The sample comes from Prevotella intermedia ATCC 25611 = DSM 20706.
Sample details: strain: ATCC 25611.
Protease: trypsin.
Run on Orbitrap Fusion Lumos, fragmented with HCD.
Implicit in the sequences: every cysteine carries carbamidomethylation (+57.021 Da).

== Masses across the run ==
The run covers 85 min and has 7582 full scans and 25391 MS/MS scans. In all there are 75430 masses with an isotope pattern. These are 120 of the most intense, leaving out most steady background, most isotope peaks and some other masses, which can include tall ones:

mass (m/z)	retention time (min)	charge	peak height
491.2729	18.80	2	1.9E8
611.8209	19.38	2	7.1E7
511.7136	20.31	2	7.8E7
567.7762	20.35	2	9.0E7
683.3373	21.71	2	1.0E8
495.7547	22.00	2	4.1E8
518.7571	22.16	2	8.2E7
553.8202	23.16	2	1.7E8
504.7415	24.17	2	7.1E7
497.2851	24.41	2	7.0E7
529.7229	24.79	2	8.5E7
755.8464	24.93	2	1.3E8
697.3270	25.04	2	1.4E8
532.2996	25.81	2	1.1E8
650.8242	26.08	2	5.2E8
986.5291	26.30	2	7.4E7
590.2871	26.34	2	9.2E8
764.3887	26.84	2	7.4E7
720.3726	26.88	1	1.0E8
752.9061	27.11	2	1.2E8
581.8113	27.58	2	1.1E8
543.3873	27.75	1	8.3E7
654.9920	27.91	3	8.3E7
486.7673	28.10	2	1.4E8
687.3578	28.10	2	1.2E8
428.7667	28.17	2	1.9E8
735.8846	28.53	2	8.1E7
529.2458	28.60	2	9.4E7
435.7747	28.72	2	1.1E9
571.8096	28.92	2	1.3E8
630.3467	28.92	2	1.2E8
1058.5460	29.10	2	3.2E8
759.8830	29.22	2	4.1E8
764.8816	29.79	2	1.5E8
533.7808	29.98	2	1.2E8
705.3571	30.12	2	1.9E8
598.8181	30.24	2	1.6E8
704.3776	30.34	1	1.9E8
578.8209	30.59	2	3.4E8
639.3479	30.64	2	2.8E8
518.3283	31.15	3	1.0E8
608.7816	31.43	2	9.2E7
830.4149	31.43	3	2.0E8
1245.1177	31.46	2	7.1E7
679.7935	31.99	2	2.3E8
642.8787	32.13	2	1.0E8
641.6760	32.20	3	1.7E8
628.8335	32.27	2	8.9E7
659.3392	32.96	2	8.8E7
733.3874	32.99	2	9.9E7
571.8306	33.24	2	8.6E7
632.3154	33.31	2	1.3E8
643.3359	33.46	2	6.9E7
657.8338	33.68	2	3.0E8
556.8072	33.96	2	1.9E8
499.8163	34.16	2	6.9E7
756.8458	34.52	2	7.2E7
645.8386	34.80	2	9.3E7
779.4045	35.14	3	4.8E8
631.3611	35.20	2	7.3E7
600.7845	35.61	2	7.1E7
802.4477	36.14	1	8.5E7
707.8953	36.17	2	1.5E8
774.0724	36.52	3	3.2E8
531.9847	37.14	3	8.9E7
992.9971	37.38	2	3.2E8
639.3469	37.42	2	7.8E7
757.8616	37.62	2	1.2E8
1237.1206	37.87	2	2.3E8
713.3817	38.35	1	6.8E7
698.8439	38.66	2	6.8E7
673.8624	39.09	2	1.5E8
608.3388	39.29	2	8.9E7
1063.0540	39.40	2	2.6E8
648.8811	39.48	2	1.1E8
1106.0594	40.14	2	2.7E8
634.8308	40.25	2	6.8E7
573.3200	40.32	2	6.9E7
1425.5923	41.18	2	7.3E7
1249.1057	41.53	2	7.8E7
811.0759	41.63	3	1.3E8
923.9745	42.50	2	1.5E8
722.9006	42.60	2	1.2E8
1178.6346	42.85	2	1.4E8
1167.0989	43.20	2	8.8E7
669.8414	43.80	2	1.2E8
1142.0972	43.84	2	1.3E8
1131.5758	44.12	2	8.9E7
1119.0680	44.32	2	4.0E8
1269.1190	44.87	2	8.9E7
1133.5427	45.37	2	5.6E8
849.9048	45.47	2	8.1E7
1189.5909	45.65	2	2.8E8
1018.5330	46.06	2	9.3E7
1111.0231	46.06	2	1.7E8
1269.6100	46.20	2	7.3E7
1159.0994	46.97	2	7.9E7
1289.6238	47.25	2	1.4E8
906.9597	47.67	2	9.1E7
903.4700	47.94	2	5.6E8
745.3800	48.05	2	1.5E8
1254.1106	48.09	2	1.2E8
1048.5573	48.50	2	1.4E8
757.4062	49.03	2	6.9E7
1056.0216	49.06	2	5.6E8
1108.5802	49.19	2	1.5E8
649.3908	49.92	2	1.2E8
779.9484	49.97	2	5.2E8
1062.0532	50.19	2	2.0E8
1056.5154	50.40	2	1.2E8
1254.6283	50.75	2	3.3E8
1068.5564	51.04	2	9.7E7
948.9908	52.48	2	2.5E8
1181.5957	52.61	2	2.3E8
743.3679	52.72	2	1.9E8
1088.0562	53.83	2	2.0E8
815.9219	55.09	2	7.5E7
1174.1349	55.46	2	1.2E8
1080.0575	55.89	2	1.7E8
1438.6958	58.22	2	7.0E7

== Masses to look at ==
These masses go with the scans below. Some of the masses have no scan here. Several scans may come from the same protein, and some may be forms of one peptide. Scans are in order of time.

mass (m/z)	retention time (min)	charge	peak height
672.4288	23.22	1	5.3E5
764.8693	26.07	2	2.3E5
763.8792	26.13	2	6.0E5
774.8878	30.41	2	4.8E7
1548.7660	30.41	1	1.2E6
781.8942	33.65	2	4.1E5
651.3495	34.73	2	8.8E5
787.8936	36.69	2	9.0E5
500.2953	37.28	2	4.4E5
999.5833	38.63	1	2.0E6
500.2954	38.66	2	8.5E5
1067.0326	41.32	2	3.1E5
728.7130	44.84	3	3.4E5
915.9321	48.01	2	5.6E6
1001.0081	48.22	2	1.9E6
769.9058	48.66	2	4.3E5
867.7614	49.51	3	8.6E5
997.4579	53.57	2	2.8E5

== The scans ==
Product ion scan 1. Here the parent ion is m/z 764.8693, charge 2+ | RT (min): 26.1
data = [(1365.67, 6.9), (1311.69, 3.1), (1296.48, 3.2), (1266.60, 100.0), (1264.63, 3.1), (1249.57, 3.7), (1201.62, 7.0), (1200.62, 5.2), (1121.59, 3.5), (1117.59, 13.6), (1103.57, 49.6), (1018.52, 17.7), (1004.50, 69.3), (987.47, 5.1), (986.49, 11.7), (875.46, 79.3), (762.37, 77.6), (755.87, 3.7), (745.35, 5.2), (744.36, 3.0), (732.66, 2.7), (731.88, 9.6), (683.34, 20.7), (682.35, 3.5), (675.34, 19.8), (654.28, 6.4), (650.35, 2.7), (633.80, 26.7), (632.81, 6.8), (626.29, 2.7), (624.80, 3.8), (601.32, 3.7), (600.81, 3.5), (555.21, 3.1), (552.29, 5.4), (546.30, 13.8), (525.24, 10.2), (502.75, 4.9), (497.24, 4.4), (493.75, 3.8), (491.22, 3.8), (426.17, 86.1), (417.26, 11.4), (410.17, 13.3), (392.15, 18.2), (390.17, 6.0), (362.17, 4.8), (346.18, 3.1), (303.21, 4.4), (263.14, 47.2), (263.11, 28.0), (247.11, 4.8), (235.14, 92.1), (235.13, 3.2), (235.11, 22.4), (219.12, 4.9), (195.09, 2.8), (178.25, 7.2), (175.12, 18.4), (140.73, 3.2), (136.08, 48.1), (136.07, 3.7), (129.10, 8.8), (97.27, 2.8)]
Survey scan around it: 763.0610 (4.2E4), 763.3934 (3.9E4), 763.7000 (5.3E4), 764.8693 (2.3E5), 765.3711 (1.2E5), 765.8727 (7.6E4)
Interpretation: YVM[Dioxidation]VELSEENKR
ID confidence: 90%
Other possibilities: none close
Protein: dTDP-4-dehydrorhamnose 3,5-epimerase (rfbC, A0AAJ3RSU6)
Peak annotations: 175.12 [y1] | 303.21 [y2] | 417.26 [y3] | 546.30 [y4] | 675.34 [y5] | 762.37 [y6] | 875.46 [y7] | 1004.50 [y8] | 502.75 [y8++] | 1103.57 [y9] | 552.29 [y9++] | 1266.60 [y10] | 633.80 [y10++] | 1365.67 [y11] | 683.34 [y11++] | 263.14 [b2] | 426.17 [b3] | 525.24 [b4] | 654.28 [b5] | 744.36 [y6-H2O] | 745.35 [y6-NH3] | 986.49 [y8-H2O] | 987.47 [y8-NH3] | 493.75 [y8-H2O++] | 1249.57 [y10-NH3] | 624.80 [y10-H2O++] | 235.14 [a2] | 497.24 [a4] | 626.29 [a5] | 755.87 [precursor-H2O++] | 235.11 [int(VM[Dioxidation]-CO)] | 263.11 [int(VM[Dioxidation])] | 362.17 [int(VM[Dioxidation]V)] | 392.15 [int(M[Dioxidation]VE)] | 491.22 [int(VM[Dioxidation]VE)] | 136.08 [imm Y]

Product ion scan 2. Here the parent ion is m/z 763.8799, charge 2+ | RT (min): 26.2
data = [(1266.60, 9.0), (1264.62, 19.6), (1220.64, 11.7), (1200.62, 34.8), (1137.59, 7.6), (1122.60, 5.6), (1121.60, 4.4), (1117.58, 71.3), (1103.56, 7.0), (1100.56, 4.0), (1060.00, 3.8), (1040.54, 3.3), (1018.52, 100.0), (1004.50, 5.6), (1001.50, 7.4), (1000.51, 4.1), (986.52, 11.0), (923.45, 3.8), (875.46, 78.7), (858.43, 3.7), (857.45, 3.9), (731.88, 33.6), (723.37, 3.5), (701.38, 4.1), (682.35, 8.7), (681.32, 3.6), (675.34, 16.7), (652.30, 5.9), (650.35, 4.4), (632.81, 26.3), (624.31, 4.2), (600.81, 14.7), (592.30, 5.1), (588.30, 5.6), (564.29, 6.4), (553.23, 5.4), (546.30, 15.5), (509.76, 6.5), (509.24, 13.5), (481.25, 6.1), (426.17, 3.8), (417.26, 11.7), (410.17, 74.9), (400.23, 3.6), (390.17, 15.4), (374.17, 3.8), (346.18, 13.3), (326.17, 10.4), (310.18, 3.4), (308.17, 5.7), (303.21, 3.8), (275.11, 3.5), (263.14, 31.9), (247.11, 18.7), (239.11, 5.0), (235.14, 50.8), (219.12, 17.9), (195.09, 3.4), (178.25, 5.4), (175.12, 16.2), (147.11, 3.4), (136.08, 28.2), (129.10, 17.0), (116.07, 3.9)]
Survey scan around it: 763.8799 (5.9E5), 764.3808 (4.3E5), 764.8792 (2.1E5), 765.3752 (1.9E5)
Relative to scan 1, the neutral mass is about 1.98 Da lighter. The peaks in common include scan 1's b2, y1, y2, y3, y4, y5 and y7. Shifted by that mass, divided by the ion's charge: that scan's b5 to 652.30, y10 to 1264.62, y10++ to 632.81, y11++ to 682.35.
Interpretation: YVM[Oxidation]VE[Methyl]LSEENKR
ID confidence: 90%
Other possibilities: none close
Protein: dTDP-4-dehydrorhamnose 3,5-epimerase (rfbC, A0AAJ3RSU6)
Peak annotations: 175.12 [y1] | 303.21 [y2] | 417.26 [y3] | 546.30 [y4] | 675.34 [y5] | 875.46 [y7] | 1018.52 [y8] | 509.76 [y8++] | 1117.58 [y9] | 1264.62 [y10] | 632.81 [y10++] | 682.35 [y11++] | 263.14 [b2] | 410.17 [b3] | 509.24 [b4] | 652.30 [b5] | 400.23 [y3-NH3] | 857.45 [y7-H2O] | 858.43 [y7-NH3] | 1000.51 [y8-H2O] | 1001.50 [y8-NH3] | 1100.56 [y9-NH3] | 1200.62 [y10-CH4SO] | 600.81 [y10-CH4SO++] | 650.35 [y11-CH4SO++] | 346.18 [b3-CH4SO] | 588.30 [b5-CH4SO] | 701.38 [b6-CH4SO] | 235.14 [a2] | 481.25 [a4] | 624.31 [a5] | 731.88 [precursor-CH4SO++] | 219.12 [int(VM[Oxidation]-CO)] | 247.11 [int(VM[Oxidation])] | 390.17 [int(M[Oxidation]VE[Methyl])] | 136.08 [imm Y]

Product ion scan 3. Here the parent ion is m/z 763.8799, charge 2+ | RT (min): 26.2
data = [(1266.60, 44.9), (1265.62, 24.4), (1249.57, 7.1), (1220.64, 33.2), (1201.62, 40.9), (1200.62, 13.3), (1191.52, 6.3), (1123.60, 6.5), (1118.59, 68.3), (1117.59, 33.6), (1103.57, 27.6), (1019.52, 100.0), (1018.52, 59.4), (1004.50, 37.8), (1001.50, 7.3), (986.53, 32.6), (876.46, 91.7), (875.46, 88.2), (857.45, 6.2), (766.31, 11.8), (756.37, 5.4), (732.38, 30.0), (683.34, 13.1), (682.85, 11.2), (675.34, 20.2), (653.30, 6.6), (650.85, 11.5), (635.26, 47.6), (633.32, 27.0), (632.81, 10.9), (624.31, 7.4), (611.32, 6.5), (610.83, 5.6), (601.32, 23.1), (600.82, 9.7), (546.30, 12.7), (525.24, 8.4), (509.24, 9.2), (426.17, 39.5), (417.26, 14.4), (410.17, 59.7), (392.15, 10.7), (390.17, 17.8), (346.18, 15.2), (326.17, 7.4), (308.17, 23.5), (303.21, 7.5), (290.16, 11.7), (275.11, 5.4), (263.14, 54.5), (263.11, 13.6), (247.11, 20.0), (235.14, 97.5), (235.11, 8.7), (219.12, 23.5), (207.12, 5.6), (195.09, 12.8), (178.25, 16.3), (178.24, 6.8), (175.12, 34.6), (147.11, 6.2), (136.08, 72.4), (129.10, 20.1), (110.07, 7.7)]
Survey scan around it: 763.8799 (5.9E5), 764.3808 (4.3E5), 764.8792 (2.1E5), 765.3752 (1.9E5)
The same precursor as scan 2 and at about the same time. Recurring here: that scan's y2, y3, y4, y5, y7, y8, y9 and y10++.
Interpretation: YVM[Oxidation]VE[Methyl]LSEENKR
ID confidence: 90%
Other possibilities: none close
Protein: dTDP-4-dehydrorhamnose 3,5-epimerase (rfbC, A0AAJ3RSU6)
Peak annotations: 175.12 [y1] | 303.21 [y2] | 417.26 [y3] | 546.30 [y4] | 675.34 [y5] | 875.46 [y7] | 1018.52 [y8] | 1117.59 [y9] | 632.81 [y10++] | 263.14 [b2] | 410.17 [b3] | 509.24 [b4] | 857.45 [y7-H2O] | 1200.62 [y10-CH4SO] | 600.82 [y10-CH4SO++] | 624.31 [y10-NH3++] | 346.18 [b3-CH4SO] | 235.14 [a2] | 390.17 [int(M[Oxidation]VE[Methyl])] | 136.08 [imm Y] | 876.46 [y7 13C]

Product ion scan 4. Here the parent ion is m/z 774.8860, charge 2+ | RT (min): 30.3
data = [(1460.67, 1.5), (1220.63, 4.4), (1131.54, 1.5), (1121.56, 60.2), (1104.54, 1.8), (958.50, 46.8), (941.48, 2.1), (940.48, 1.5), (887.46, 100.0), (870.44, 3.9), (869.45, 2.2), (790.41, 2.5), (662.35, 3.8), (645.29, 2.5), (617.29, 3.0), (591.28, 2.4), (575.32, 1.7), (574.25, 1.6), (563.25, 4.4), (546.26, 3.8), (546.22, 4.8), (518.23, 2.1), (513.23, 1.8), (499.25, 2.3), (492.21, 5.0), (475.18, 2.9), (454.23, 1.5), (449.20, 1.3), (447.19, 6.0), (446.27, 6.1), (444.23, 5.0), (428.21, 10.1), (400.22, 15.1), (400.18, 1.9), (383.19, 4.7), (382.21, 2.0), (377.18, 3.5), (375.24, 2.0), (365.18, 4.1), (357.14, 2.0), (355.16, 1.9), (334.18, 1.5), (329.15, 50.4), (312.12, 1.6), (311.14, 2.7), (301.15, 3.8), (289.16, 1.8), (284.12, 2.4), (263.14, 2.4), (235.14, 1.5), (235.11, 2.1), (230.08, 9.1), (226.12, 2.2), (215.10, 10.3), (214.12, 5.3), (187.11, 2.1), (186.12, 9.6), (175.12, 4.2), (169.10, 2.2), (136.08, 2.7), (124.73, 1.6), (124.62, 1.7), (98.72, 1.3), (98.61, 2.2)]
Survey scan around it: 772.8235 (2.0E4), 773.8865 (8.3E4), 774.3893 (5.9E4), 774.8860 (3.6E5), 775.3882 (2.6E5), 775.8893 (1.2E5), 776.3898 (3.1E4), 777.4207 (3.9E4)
Interpretation: VDNVYAPQSEASLR
ID confidence: 99%
Other possibilities: none close
Protein: dTDP-4-dehydrorhamnose 3,5-epimerase (rfbC, A0AAJ3RSU6)
Peak annotations: 175.12 [y1] | 375.24 [y3] | 446.27 [y4] | 575.32 [y5] | 662.35 [y6] | 790.41 [y7] | 887.46 [y8] | 444.23 [y8++] | 958.50 [y9] | 1121.56 [y10] | 1220.63 [y11] | 215.10 [b2] | 329.15 [b3] | 428.21 [b4] | 591.28 [b5] | 869.45 [y8-H2O] | 870.44 [y8-NH3] | 940.48 [y9-H2O] | 941.48 [y9-NH3] | 1104.54 [y10-NH3] | 311.14 [b3-H2O] | 312.12 [b3-NH3] | 574.25 [b5-NH3] | 645.29 [b6-NH3] | 187.11 [a2] | 301.15 [a3] | 400.22 [a4] | 169.10 [int(AP)] | 186.12 [int(NV-CO)] | 214.12 [int(NV)] | 226.12 [int(PQ)] | 230.08 [int(DN)] | 235.11 [int(YA)] | 235.14 [int(VY-CO)] | 263.14 [int(VY)] | 334.18 [int(VYA)] | 377.18 [int(NVY)] | 492.21 [int(DNVY)] | 513.23 [int(PQSEA)] | 136.08 [imm Y]

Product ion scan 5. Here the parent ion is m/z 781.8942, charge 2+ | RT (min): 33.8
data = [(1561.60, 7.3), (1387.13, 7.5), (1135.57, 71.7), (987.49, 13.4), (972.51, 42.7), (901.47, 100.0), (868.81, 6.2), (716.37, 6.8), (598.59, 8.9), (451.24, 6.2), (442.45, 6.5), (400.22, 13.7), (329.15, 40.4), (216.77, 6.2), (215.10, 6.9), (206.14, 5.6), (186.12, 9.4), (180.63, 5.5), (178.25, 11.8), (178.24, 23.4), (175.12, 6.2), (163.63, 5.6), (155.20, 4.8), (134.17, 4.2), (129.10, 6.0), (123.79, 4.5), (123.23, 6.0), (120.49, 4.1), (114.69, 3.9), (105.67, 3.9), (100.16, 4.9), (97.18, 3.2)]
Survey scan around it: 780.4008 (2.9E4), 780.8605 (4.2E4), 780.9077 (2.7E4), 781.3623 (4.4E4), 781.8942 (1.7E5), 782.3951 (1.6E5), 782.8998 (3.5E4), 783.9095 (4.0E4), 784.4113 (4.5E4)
Interpretation: VDNVYAPQSE[Methyl]ASLR
ID confidence: 35%
Other possibilities: none close
Protein: dTDP-4-dehydrorhamnose 3,5-epimerase (rfbC, A0AAJ3RSU6), if the peptide is right
Peak annotations: 175.12 [y1] | 901.47 [y8] | 451.24 [y8++] | 972.51 [y9] | 1135.57 [y10] | 215.10 [b2] | 329.15 [b3]

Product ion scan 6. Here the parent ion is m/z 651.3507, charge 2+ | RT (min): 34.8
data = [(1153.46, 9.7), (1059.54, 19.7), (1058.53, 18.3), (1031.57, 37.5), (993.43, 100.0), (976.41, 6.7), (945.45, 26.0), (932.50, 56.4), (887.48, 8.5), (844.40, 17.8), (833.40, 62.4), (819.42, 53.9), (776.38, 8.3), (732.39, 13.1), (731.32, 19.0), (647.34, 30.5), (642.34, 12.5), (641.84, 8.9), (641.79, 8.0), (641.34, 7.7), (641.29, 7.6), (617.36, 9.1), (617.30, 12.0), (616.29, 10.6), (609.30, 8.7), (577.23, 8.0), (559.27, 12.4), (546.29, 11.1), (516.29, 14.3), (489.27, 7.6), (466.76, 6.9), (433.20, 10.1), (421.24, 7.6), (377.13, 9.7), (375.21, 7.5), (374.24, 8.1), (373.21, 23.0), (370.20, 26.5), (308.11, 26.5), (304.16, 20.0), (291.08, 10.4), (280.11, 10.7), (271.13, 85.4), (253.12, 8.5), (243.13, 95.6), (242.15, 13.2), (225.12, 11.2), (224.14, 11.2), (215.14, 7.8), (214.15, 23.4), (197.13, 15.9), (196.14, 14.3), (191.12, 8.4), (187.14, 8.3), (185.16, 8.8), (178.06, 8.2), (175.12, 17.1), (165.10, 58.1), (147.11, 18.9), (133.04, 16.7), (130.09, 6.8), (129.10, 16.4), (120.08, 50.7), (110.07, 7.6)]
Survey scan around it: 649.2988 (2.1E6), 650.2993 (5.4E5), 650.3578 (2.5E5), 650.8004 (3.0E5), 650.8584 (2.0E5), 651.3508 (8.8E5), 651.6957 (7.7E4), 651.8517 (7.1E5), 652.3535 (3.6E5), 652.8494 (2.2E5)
Interpretation: [Acetyl]-DIVISDKDLNK
ID confidence: 60%
Other possibilities: none close
Protein: dTDP-4-dehydrorhamnose 3,5-epimerase (rfbC, A0AAJ3RSU6), if the peptide is right
Peak annotations: 147.11 [y1] | 374.24 [y3] | 489.27 [y4] | 617.36 [y5] | 732.39 [y6] | 819.42 [y7] | 932.50 [y8] | 466.76 [y8++] | 1031.57 [y9] | 516.29 [y9++] | 271.13 [b2] | 370.20 [b3] | 129.10 [y1-H2O] | 130.09 [y1-NH3] | 253.12 [b2-H2O] | 243.13 [a2] | 642.34 [precursor-H2O++]

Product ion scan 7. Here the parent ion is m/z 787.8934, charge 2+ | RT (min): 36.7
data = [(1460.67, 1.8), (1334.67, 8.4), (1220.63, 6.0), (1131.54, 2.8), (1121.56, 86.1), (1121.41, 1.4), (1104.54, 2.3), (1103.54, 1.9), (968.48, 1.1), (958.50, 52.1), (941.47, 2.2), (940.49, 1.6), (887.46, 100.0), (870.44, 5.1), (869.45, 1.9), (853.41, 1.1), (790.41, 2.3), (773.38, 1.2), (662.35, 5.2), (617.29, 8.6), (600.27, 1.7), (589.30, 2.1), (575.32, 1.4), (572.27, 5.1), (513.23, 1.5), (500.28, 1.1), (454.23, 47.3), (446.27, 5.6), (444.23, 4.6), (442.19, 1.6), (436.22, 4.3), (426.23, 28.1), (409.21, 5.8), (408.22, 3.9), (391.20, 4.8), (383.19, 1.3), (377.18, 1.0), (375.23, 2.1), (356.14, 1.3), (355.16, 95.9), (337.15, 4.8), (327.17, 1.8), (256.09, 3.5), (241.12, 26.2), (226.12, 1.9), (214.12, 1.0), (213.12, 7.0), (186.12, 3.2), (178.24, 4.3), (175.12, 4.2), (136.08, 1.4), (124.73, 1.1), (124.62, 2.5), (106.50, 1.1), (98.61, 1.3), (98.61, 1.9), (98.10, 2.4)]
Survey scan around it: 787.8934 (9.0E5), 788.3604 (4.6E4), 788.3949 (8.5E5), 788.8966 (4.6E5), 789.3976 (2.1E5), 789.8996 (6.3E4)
Relative to scan 4, the neutral mass is about 26.01 Da heavier. The peaks in common include scan 4's y5, y6, y7, y8, y8++, y9, y10 and y11. Shifted by that mass: that scan's b2 to 241.12, b3 to 355.16, b4 to 454.23, b5 to 617.29.
Interpretation: [Delta:H(2)C(2)]-VDNVYAPQSEASLR
ID confidence: 85%
Other possibilities: none close
Protein: dTDP-4-dehydrorhamnose 3,5-epimerase (rfbC, A0AAJ3RSU6)
Peak annotations: 175.12 [y1] | 375.23 [y3] | 446.27 [y4] | 575.32 [y5] | 662.35 [y6] | 790.41 [y7] | 887.46 [y8] | 444.23 [y8++] | 958.50 [y9] | 1121.56 [y10] | 1220.63 [y11] | 1334.67 [y12] | 241.12 [b2] | 355.16 [b3] | 454.23 [b4] | 617.29 [b5] | 773.38 [y7-NH3] | 869.45 [y8-H2O] | 870.44 [y8-NH3] | 940.49 [y9-H2O] | 941.47 [y9-NH3] | 1103.54 [y10-H2O] | 1104.54 [y10-NH3] | 337.15 [b3-H2O] | 436.22 [b4-H2O] | 600.27 [b5-NH3] | 98.10 [a1] | 213.12 [a2] | 327.17 [a3] | 426.23 [a4] | 589.30 [a5] | 186.12 [int(NV-CO)] | 214.12 [int(NV)] | 226.12 [int(PQ)] | 377.18 [int(NVY)] | 442.19 [int(PQSE)] | 513.23 [int(PQSEA)] | 136.08 [imm Y]

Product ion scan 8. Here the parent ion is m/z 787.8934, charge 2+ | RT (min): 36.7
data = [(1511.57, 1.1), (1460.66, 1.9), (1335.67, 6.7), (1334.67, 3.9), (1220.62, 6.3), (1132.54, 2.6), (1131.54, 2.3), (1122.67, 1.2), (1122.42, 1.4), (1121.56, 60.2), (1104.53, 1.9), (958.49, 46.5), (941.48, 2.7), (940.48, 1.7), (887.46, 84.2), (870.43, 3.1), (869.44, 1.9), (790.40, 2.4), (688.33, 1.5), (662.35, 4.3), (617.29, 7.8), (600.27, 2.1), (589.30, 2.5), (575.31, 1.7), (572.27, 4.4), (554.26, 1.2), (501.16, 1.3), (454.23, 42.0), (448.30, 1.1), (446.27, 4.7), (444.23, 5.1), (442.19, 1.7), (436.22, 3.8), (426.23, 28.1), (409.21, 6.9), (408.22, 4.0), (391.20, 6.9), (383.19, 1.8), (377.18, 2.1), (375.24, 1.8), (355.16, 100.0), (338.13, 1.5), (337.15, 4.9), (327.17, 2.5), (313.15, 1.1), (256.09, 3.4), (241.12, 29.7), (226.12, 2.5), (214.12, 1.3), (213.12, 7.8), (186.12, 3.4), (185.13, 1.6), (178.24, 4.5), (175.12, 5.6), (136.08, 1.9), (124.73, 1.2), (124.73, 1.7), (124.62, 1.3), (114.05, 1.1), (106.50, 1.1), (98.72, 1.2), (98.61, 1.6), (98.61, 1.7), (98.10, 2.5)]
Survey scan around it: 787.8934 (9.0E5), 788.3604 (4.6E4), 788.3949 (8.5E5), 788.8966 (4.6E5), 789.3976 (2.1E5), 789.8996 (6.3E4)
The same precursor as scan 7 and at about the same time. The peaks in common include that scan's y6, y7, y8, y8++, y9, y10, y11 and y12.
Interpretation: [Delta:H(2)C(2)]-VDNVYAPQSEASLR
ID confidence: 80%
Other possibilities: none close
Protein: dTDP-4-dehydrorhamnose 3,5-epimerase (rfbC, A0AAJ3RSU6), if the peptide is right
Peak annotations: 175.12 [y1] | 375.24 [y3] | 446.27 [y4] | 575.31 [y5] | 662.35 [y6] | 790.40 [y7] | 887.46 [y8] | 444.23 [y8++] | 958.49 [y9] | 1121.56 [y10] | 1220.62 [y11] | 1334.67 [y12] | 241.12 [b2] | 355.16 [b3] | 454.23 [b4] | 617.29 [b5] | 688.33 [b6] | 869.44 [y8-H2O] | 870.43 [y8-NH3] | 940.48 [y9-H2O] | 1104.53 [y10-NH3] | 337.15 [b3-H2O] | 338.13 [b3-NH3] | 436.22 [b4-H2O] | 600.27 [b5-NH3] | 98.10 [a1] | 213.12 [a2] | 327.17 [a3] | 426.23 [a4] | 589.30 [a5] | 186.12 [int(NV-CO)] | 214.12 [int(NV)] | 226.12 [int(PQ)] | 313.15 [int(PQS)] | 377.18 [int(NVY)] | 442.19 [int(PQSE)] | 136.08 [imm Y]

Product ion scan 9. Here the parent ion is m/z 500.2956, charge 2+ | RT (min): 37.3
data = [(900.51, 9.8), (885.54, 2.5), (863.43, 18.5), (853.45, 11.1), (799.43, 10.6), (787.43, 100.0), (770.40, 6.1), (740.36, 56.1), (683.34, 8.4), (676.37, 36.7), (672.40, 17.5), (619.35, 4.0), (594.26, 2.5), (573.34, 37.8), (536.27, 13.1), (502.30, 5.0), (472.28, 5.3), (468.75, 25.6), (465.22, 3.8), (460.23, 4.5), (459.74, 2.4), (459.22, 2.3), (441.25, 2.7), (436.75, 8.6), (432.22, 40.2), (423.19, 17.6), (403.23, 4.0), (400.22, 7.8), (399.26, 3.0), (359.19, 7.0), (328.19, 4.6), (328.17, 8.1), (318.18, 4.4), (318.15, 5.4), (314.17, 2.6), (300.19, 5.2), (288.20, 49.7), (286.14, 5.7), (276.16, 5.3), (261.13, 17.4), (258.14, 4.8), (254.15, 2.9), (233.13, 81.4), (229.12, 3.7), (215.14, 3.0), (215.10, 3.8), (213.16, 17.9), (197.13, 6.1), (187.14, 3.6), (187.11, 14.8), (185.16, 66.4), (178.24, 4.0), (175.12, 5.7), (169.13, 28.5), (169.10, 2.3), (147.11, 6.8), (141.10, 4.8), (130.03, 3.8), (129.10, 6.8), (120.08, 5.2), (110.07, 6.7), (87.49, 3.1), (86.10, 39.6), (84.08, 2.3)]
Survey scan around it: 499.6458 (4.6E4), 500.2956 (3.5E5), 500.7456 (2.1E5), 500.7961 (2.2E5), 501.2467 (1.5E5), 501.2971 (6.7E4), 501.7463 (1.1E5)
Interpretation: VLDVAVDLR
ID confidence: 99%
Other possibilities: none close
Protein: dTDP-4-dehydrorhamnose 3,5-epimerase (rfbC, A0AAJ3RSU6)
Peak annotations: 175.12 [y1] | 288.20 [y2] | 403.23 [y3] | 502.30 [y4] | 573.34 [y5] | 672.40 [y6] | 787.43 [y7] | 900.51 [y8] | 213.16 [b2] | 328.19 [b3] | 770.40 [y7-NH3] | 185.16 [a2] | 300.19 [a3] | 187.11 [int(DV-CO)] | 215.10 [int(DV)] | 229.12 [int(LD)] | 286.14 [int(DVA)] | 86.10 [imm L/I]
Another precursor seems to contribute: M[Oxidation]LGFLM[Oxidation]EK, charge 2, m/z 500.75; its peaks: 147.11 [y1] | 261.13 [b2] | 276.16 [y2] | 318.15 [b3] | 423.19 [y3] | 465.22 [b4] | 536.27 [y4] | 683.34 [y5] | 740.36 [y6] | 853.45 [y7]

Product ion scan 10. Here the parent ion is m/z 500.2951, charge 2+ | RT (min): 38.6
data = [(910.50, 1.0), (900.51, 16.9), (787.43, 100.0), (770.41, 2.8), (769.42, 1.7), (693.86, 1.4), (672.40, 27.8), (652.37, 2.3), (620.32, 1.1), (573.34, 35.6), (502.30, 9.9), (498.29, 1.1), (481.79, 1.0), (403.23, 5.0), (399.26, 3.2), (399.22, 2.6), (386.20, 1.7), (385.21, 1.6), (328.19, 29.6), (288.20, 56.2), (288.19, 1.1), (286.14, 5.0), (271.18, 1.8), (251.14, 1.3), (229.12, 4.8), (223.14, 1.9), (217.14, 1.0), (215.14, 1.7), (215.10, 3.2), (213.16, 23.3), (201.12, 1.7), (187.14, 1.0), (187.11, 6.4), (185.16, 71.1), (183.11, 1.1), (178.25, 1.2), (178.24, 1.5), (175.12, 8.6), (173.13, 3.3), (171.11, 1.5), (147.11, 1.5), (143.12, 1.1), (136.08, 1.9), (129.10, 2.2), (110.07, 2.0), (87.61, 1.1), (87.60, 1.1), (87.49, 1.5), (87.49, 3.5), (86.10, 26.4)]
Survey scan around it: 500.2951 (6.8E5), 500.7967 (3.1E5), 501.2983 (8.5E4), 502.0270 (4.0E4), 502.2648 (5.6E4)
The same precursor as scan 9. Recurring here: scan 9's y1, y2, y3, y4, y5, y6, y7 and y8.
Interpretation: VLDVAVDLR
ID confidence: 99%
Other possibilities: none close
Protein: dTDP-4-dehydrorhamnose 3,5-epimerase (rfbC, A0AAJ3RSU6)
Peak annotations: 175.12 [y1] | 288.20 [y2] | 403.23 [y3] | 502.30 [y4] | 573.34 [y5] | 672.40 [y6] | 787.43 [y7] | 900.51 [y8] | 213.16 [b2] | 328.19 [b3] | 498.29 [b5] | 271.18 [y2-NH3] | 386.20 [y3-NH3] | 769.42 [y7-H2O] | 770.41 [y7-NH3] | 185.16 [a2] | 143.12 [int(VA-CO)] | 171.11 [int(VA)] | 187.11 [int(DV-CO)] | 201.12 [int(LD-CO)] | 215.10 [int(DV)] | 229.12 [int(LD)] | 286.14 [int(DVA)] | 385.21 [int(DVAV)] | 399.22 [int(LDVA)] | 86.10 [imm L/I]

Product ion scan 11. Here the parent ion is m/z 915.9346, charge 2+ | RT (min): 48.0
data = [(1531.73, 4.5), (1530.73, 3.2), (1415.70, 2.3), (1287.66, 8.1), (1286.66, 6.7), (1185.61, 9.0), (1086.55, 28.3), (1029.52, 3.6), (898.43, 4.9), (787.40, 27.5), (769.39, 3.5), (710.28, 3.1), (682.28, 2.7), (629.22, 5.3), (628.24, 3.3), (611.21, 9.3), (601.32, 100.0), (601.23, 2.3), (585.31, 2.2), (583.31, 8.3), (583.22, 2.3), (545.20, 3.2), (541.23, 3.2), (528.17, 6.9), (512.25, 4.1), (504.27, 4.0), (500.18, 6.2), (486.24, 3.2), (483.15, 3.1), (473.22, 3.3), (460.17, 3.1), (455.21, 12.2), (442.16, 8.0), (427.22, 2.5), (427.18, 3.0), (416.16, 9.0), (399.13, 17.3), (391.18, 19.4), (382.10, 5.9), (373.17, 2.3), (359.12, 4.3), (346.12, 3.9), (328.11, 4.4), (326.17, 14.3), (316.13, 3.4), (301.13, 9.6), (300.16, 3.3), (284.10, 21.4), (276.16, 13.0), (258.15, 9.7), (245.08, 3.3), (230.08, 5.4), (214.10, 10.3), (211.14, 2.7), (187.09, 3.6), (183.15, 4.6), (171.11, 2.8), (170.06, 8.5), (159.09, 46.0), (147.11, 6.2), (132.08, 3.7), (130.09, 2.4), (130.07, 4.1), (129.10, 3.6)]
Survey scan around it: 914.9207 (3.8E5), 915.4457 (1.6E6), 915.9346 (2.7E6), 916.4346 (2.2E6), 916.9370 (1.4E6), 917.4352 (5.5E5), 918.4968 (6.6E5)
Interpretation: WNDETVGIEWPIDEK
ID confidence: 99%
Other possibilities: none close
Protein: dTDP-4-dehydrorhamnose 3,5-epimerase (rfbC, A0AAJ3RSU6)
Peak annotations: 147.11 [y1] | 276.16 [y2] | 391.18 [y3] | 504.27 [y4] | 601.32 [y5] | 787.40 [y6] | 1029.52 [y8] | 1086.55 [y9] | 1185.61 [y10] | 1286.66 [y11] | 1415.70 [y12] | 1530.73 [y13] | 301.13 [b2] | 416.16 [b3] | 545.20 [b4] | 129.10 [y1-H2O] | 130.09 [y1-NH3] | 258.15 [y2-H2O] | 373.17 [y3-H2O] | 583.31 [y5-H2O] | 769.39 [y6-H2O] | 898.43 [y7-H2O] | 284.10 [b2-NH3] | 399.13 [b3-NH3] | 528.17 [b4-NH3] | 628.24 [b5-H2O] | 629.22 [b5-NH3] | 171.11 [int(GI)] | 183.15 [int(PI-CO)] | 211.14 [int(PI)] | 230.08 [int(ND)] | 245.08 [int(DE)] | 300.16 [int(GIE)] | 316.13 [int(EW)] | 326.17 [int(PID)] | 328.11 [int(DET-H2O)] | 346.12 [int(DET)] | 359.12 [int(NDE)] | 455.21 [int(PIDE)] | 460.17 [int(NDET)] | 486.24 [int(GIEW)] | 512.25 [int(WPID)] | 159.09 [imm W] | 1287.66 [y11 13C] | 1531.73 [y13 13C]

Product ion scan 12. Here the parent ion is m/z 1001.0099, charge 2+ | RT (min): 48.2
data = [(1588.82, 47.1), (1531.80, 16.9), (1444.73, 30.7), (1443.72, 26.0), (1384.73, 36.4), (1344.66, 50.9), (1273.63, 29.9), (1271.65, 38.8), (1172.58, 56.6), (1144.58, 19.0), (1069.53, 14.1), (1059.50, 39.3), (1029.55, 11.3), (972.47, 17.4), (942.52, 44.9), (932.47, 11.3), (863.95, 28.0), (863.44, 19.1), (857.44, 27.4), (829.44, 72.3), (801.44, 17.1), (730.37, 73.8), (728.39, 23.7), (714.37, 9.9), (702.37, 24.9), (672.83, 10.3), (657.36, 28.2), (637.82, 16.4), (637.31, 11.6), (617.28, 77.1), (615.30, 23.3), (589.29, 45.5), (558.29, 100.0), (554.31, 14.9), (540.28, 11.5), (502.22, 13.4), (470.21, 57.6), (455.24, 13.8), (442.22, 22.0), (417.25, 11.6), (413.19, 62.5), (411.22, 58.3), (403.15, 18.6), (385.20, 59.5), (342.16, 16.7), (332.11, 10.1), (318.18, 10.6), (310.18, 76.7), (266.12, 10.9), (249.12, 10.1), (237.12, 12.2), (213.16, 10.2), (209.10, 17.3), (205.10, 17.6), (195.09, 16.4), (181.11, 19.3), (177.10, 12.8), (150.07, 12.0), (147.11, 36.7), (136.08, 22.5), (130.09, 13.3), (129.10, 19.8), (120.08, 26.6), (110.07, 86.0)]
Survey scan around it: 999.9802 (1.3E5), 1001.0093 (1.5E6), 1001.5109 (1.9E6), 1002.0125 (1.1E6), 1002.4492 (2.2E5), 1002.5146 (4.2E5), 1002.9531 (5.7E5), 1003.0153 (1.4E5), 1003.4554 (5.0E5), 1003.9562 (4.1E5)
Interpretation: GFAHGFLVLSDEAVFTYK
ID confidence: 99%
Other possibilities: none close
Protein: dTDP-4-dehydrorhamnose 3,5-epimerase (rfbC, A0AAJ3RSU6)
Peak annotations: 147.11 [y1] | 310.18 [y2] | 411.22 [y3] | 558.29 [y4] | 657.36 [y5] | 728.39 [y6] | 857.44 [y7] | 972.47 [y8] | 1059.50 [y9] | 1172.58 [y10] | 1271.65 [y11] | 1384.73 [y12] | 1531.80 [y13] | 1588.82 [y14] | 863.44 [y15++] | 205.10 [b2] | 413.19 [b4] | 470.21 [b5] | 617.28 [b6] | 730.37 [b7] | 829.44 [b8] | 942.52 [b9] | 1029.55 [b10] | 1144.58 [b11] | 1273.63 [b12] | 637.31 [b12++] | 1344.66 [b13] | 672.83 [b13++] | 1443.72 [b14] | 129.10 [y1-H2O] | 130.09 [y1-NH3] | 540.28 [y4-H2O] | 177.10 [a2] | 385.20 [a4] | 442.22 [a5] | 589.29 [a6] | 702.37 [a7] | 801.44 [a8] | 181.11 [int(AH-CO)] | 195.09 [int(HG)] | 209.10 [int(AH)] | 213.16 [int(LV)] | 249.12 [int(FT)] | 266.12 [int(AHG)] | 318.18 [int(GFL)] | 332.11 [int(SDE)] | 342.16 [int(HGF)] | 403.15 [int(SDEA)] | 417.25 [int(GFLV)] | 455.24 [int(HGFL)] | 110.07 [imm H] | 120.08 [imm F] | 136.08 [imm Y] | 637.82 [b12++ 13C] | 863.95 [y15++ 13C] | 1444.73 [b14 13C]

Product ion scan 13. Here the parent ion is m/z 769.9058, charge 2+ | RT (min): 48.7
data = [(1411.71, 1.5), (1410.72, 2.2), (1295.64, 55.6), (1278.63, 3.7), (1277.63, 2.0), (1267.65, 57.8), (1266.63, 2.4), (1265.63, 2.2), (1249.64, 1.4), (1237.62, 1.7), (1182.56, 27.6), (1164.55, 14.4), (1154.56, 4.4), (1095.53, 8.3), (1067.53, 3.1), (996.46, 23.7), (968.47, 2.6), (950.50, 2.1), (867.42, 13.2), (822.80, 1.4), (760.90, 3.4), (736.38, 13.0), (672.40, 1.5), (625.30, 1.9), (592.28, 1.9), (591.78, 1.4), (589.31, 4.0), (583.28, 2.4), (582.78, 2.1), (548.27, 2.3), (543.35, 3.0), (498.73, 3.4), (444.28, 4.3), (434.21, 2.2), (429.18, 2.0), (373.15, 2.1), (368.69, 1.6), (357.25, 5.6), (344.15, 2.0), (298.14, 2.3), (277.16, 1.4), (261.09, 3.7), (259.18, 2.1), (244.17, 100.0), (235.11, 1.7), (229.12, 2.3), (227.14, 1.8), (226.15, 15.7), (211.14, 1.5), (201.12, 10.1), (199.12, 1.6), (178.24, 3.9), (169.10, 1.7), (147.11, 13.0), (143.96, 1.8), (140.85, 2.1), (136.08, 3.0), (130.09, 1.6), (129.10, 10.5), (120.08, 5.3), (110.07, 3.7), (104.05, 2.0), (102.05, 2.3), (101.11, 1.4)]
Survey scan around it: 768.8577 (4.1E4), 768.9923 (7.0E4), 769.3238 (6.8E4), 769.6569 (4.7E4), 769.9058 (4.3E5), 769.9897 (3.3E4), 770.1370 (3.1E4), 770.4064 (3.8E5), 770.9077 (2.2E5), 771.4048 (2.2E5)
Interpretation: no reliable match

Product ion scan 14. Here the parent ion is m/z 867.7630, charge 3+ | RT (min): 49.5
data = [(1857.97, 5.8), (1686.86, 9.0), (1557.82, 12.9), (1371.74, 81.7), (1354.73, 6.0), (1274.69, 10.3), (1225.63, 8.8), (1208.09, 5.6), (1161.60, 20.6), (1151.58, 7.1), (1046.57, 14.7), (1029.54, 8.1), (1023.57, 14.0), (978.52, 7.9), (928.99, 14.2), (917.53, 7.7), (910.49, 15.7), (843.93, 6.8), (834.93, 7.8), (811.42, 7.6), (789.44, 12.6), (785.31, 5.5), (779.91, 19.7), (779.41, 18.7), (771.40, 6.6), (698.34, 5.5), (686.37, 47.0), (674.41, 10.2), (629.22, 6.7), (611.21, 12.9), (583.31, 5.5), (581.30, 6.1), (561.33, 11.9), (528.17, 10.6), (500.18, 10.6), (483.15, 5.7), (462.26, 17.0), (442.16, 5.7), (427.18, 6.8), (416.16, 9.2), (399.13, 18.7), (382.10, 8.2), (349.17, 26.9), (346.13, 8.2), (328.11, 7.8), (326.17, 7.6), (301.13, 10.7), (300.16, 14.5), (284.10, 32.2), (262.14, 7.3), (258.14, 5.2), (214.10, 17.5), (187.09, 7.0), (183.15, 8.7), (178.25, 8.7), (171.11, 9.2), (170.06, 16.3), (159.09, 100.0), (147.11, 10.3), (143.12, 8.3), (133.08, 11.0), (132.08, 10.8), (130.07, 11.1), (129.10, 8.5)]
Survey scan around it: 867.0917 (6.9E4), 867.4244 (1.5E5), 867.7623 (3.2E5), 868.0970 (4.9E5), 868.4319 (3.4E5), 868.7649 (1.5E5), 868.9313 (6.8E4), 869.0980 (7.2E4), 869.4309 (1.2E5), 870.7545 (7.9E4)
Against scan 11, the neutral mass is about 770.41 Da heavier. The peaks in common include scan 11's b2, b3 and y1. Moved by the same mass: that scan's y2 to 1046.57 (y9 here), y3 to 1161.60 (y10 here), y4 to 1274.69 (y11 here), y5 to 1371.74 (y12 here), y6 to 1557.82 (y13 here).
Interpretation: WNDETVGIEWPIDEKDIVISDK
ID confidence: 99%
Other possibilities: none close
Protein: dTDP-4-dehydrorhamnose 3,5-epimerase (rfbC, A0AAJ3RSU6)
Peak annotations: 147.11 [y1] | 262.14 [y2] | 349.17 [y3] | 462.26 [y4] | 561.33 [y5] | 674.41 [y6] | 789.44 [y7] | 917.53 [y8] | 1046.57 [y9] | 1161.60 [y10] | 581.30 [y10++] | 1274.69 [y11] | 1371.74 [y12] | 686.37 [y12++] | 1557.82 [y13] | 779.41 [y13++] | 1686.86 [y14] | 843.93 [y14++] | 928.99 [y16++] | 978.52 [y17++] | 1208.09 [y21++] | 301.13 [b2] | 416.16 [b3] | 129.10 [y1-H2O] | 1029.54 [y9-NH3] | 834.93 [y14-H2O++] | 284.10 [b2-NH3] | 399.13 [b3-NH3] | 528.17 [b4-NH3] | 629.22 [b5-NH3] | 785.31 [b7-NH3] | 143.12 [int(GI-CO)] | 171.11 [int(GI)] | 258.14 [int(EK)] | 300.16 [int(GIE)] | 326.17 [int(PID)] | 328.11 [int(DET-H2O)] | 346.13 [int(DET)] | 583.31 [int(PIDEK)] | 698.34 [int(PIDEKD)] | 159.09 [imm W] | 779.91 [y13++ 13C]

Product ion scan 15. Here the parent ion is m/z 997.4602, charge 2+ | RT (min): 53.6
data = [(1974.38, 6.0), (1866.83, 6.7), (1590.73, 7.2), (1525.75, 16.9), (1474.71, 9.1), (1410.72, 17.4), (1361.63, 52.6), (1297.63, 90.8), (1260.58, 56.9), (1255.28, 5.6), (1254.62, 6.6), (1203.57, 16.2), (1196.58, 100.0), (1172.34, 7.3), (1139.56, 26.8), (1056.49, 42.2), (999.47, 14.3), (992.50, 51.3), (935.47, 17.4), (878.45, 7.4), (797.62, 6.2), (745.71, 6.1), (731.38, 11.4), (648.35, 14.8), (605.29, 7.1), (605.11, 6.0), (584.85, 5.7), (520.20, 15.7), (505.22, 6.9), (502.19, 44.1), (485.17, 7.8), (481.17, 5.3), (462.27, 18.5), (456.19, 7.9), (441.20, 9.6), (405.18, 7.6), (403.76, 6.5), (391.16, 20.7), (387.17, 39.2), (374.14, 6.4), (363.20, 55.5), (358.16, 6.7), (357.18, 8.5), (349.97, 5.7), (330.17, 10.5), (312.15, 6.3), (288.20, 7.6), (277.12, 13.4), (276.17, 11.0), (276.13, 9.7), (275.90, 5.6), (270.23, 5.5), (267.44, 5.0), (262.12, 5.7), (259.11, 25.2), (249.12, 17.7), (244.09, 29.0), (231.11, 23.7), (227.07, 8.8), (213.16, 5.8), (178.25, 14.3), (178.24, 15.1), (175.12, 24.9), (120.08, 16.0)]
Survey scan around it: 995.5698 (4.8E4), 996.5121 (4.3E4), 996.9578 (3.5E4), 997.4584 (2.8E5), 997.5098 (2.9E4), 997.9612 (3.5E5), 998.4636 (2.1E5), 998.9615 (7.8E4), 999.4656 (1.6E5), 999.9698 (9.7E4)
Interpretation: EFQDLTGFGGFM[Oxidation]WVSTR
ID confidence: 99%
Other possibilities: none close
Protein: Lipoprotein (CTM50_00625, A0A246ETF0)
Peak annotations: 175.12 [y1] | 276.17 [y2] | 363.20 [y3] | 462.27 [y4] | 648.35 [y5] | 999.47 [y8] | 1056.49 [y9] | 1203.57 [y10] | 1260.58 [y11] | 1361.63 [y12] | 1474.71 [y13] | 277.12 [b2] | 405.18 [b3] | 520.20 [b4] | 731.38 [y6-CH4SO] | 878.45 [y7-CH4SO] | 935.47 [y8-CH4SO] | 992.50 [y9-CH4SO] | 1139.56 [y10-CH4SO] | 1196.58 [y11-CH4SO] | 1297.63 [y12-CH4SO] | 1410.72 [y13-CH4SO] | 1525.75 [y14-CH4SO] | 259.11 [b2-H2O] | 387.17 [b3-H2O] | 502.19 [b4-H2O] | 249.12 [a2] | 244.09 [int(QD)] | 262.12 [int(GFG)] | 276.13 [int(FQ)] | 312.15 [int(DLT-H2O)] | 330.17 [int(DLT)] | 357.18 [int(QDL)] | 391.16 [int(FQD)] | 120.08 [imm F]

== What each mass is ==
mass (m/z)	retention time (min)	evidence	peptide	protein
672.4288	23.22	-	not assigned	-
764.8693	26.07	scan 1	YVM[Dioxidation]VELSEENKR	rfbC
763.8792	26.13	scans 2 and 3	YVM[Oxidation]VE[Methyl]LSEENKR	rfbC
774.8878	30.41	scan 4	VDNVYAPQSEASLR	rfbC
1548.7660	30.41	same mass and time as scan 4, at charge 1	VDNVYAPQSEASLR	rfbC
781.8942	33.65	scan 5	VDNVYAPQSE[Methyl]ASLR (only a guess)	rfbC, if the peptide is right
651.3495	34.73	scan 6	[Acetyl]-DIVISDKDLNK (uncertain)	rfbC, if the peptide is right
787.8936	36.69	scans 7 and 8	[Delta:H(2)C(2)]-VDNVYAPQSEASLR	rfbC
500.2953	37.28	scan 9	VLDVAVDLR	rfbC
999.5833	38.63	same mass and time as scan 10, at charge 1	VLDVAVDLR	rfbC
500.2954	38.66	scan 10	VLDVAVDLR	rfbC
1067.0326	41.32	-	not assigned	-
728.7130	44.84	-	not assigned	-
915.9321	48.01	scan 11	WNDETVGIEWPIDEK	rfbC
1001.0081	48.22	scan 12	GFAHGFLVLSDEAVFTYK	rfbC
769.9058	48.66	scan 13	not assigned	-
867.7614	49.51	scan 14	WNDETVGIEWPIDEKDIVISDK	rfbC
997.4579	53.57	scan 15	EFQDLTGFGGFM[Oxidation]WVSTR	Lipoprotein (A0A246ETF0)

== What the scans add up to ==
- Scans 1, 2, 3, 4, 7, 9, 10, 11, 12 and 14: 6 peptides of dTDP-4-dehydrorhamnose 3,5-epimerase (rfbC, A0AAJ3RSU6). These scans cover residues 81-89, 98-109 and 116-169 of its 183 residues. Scans 5, 6 and 8 may belong here too.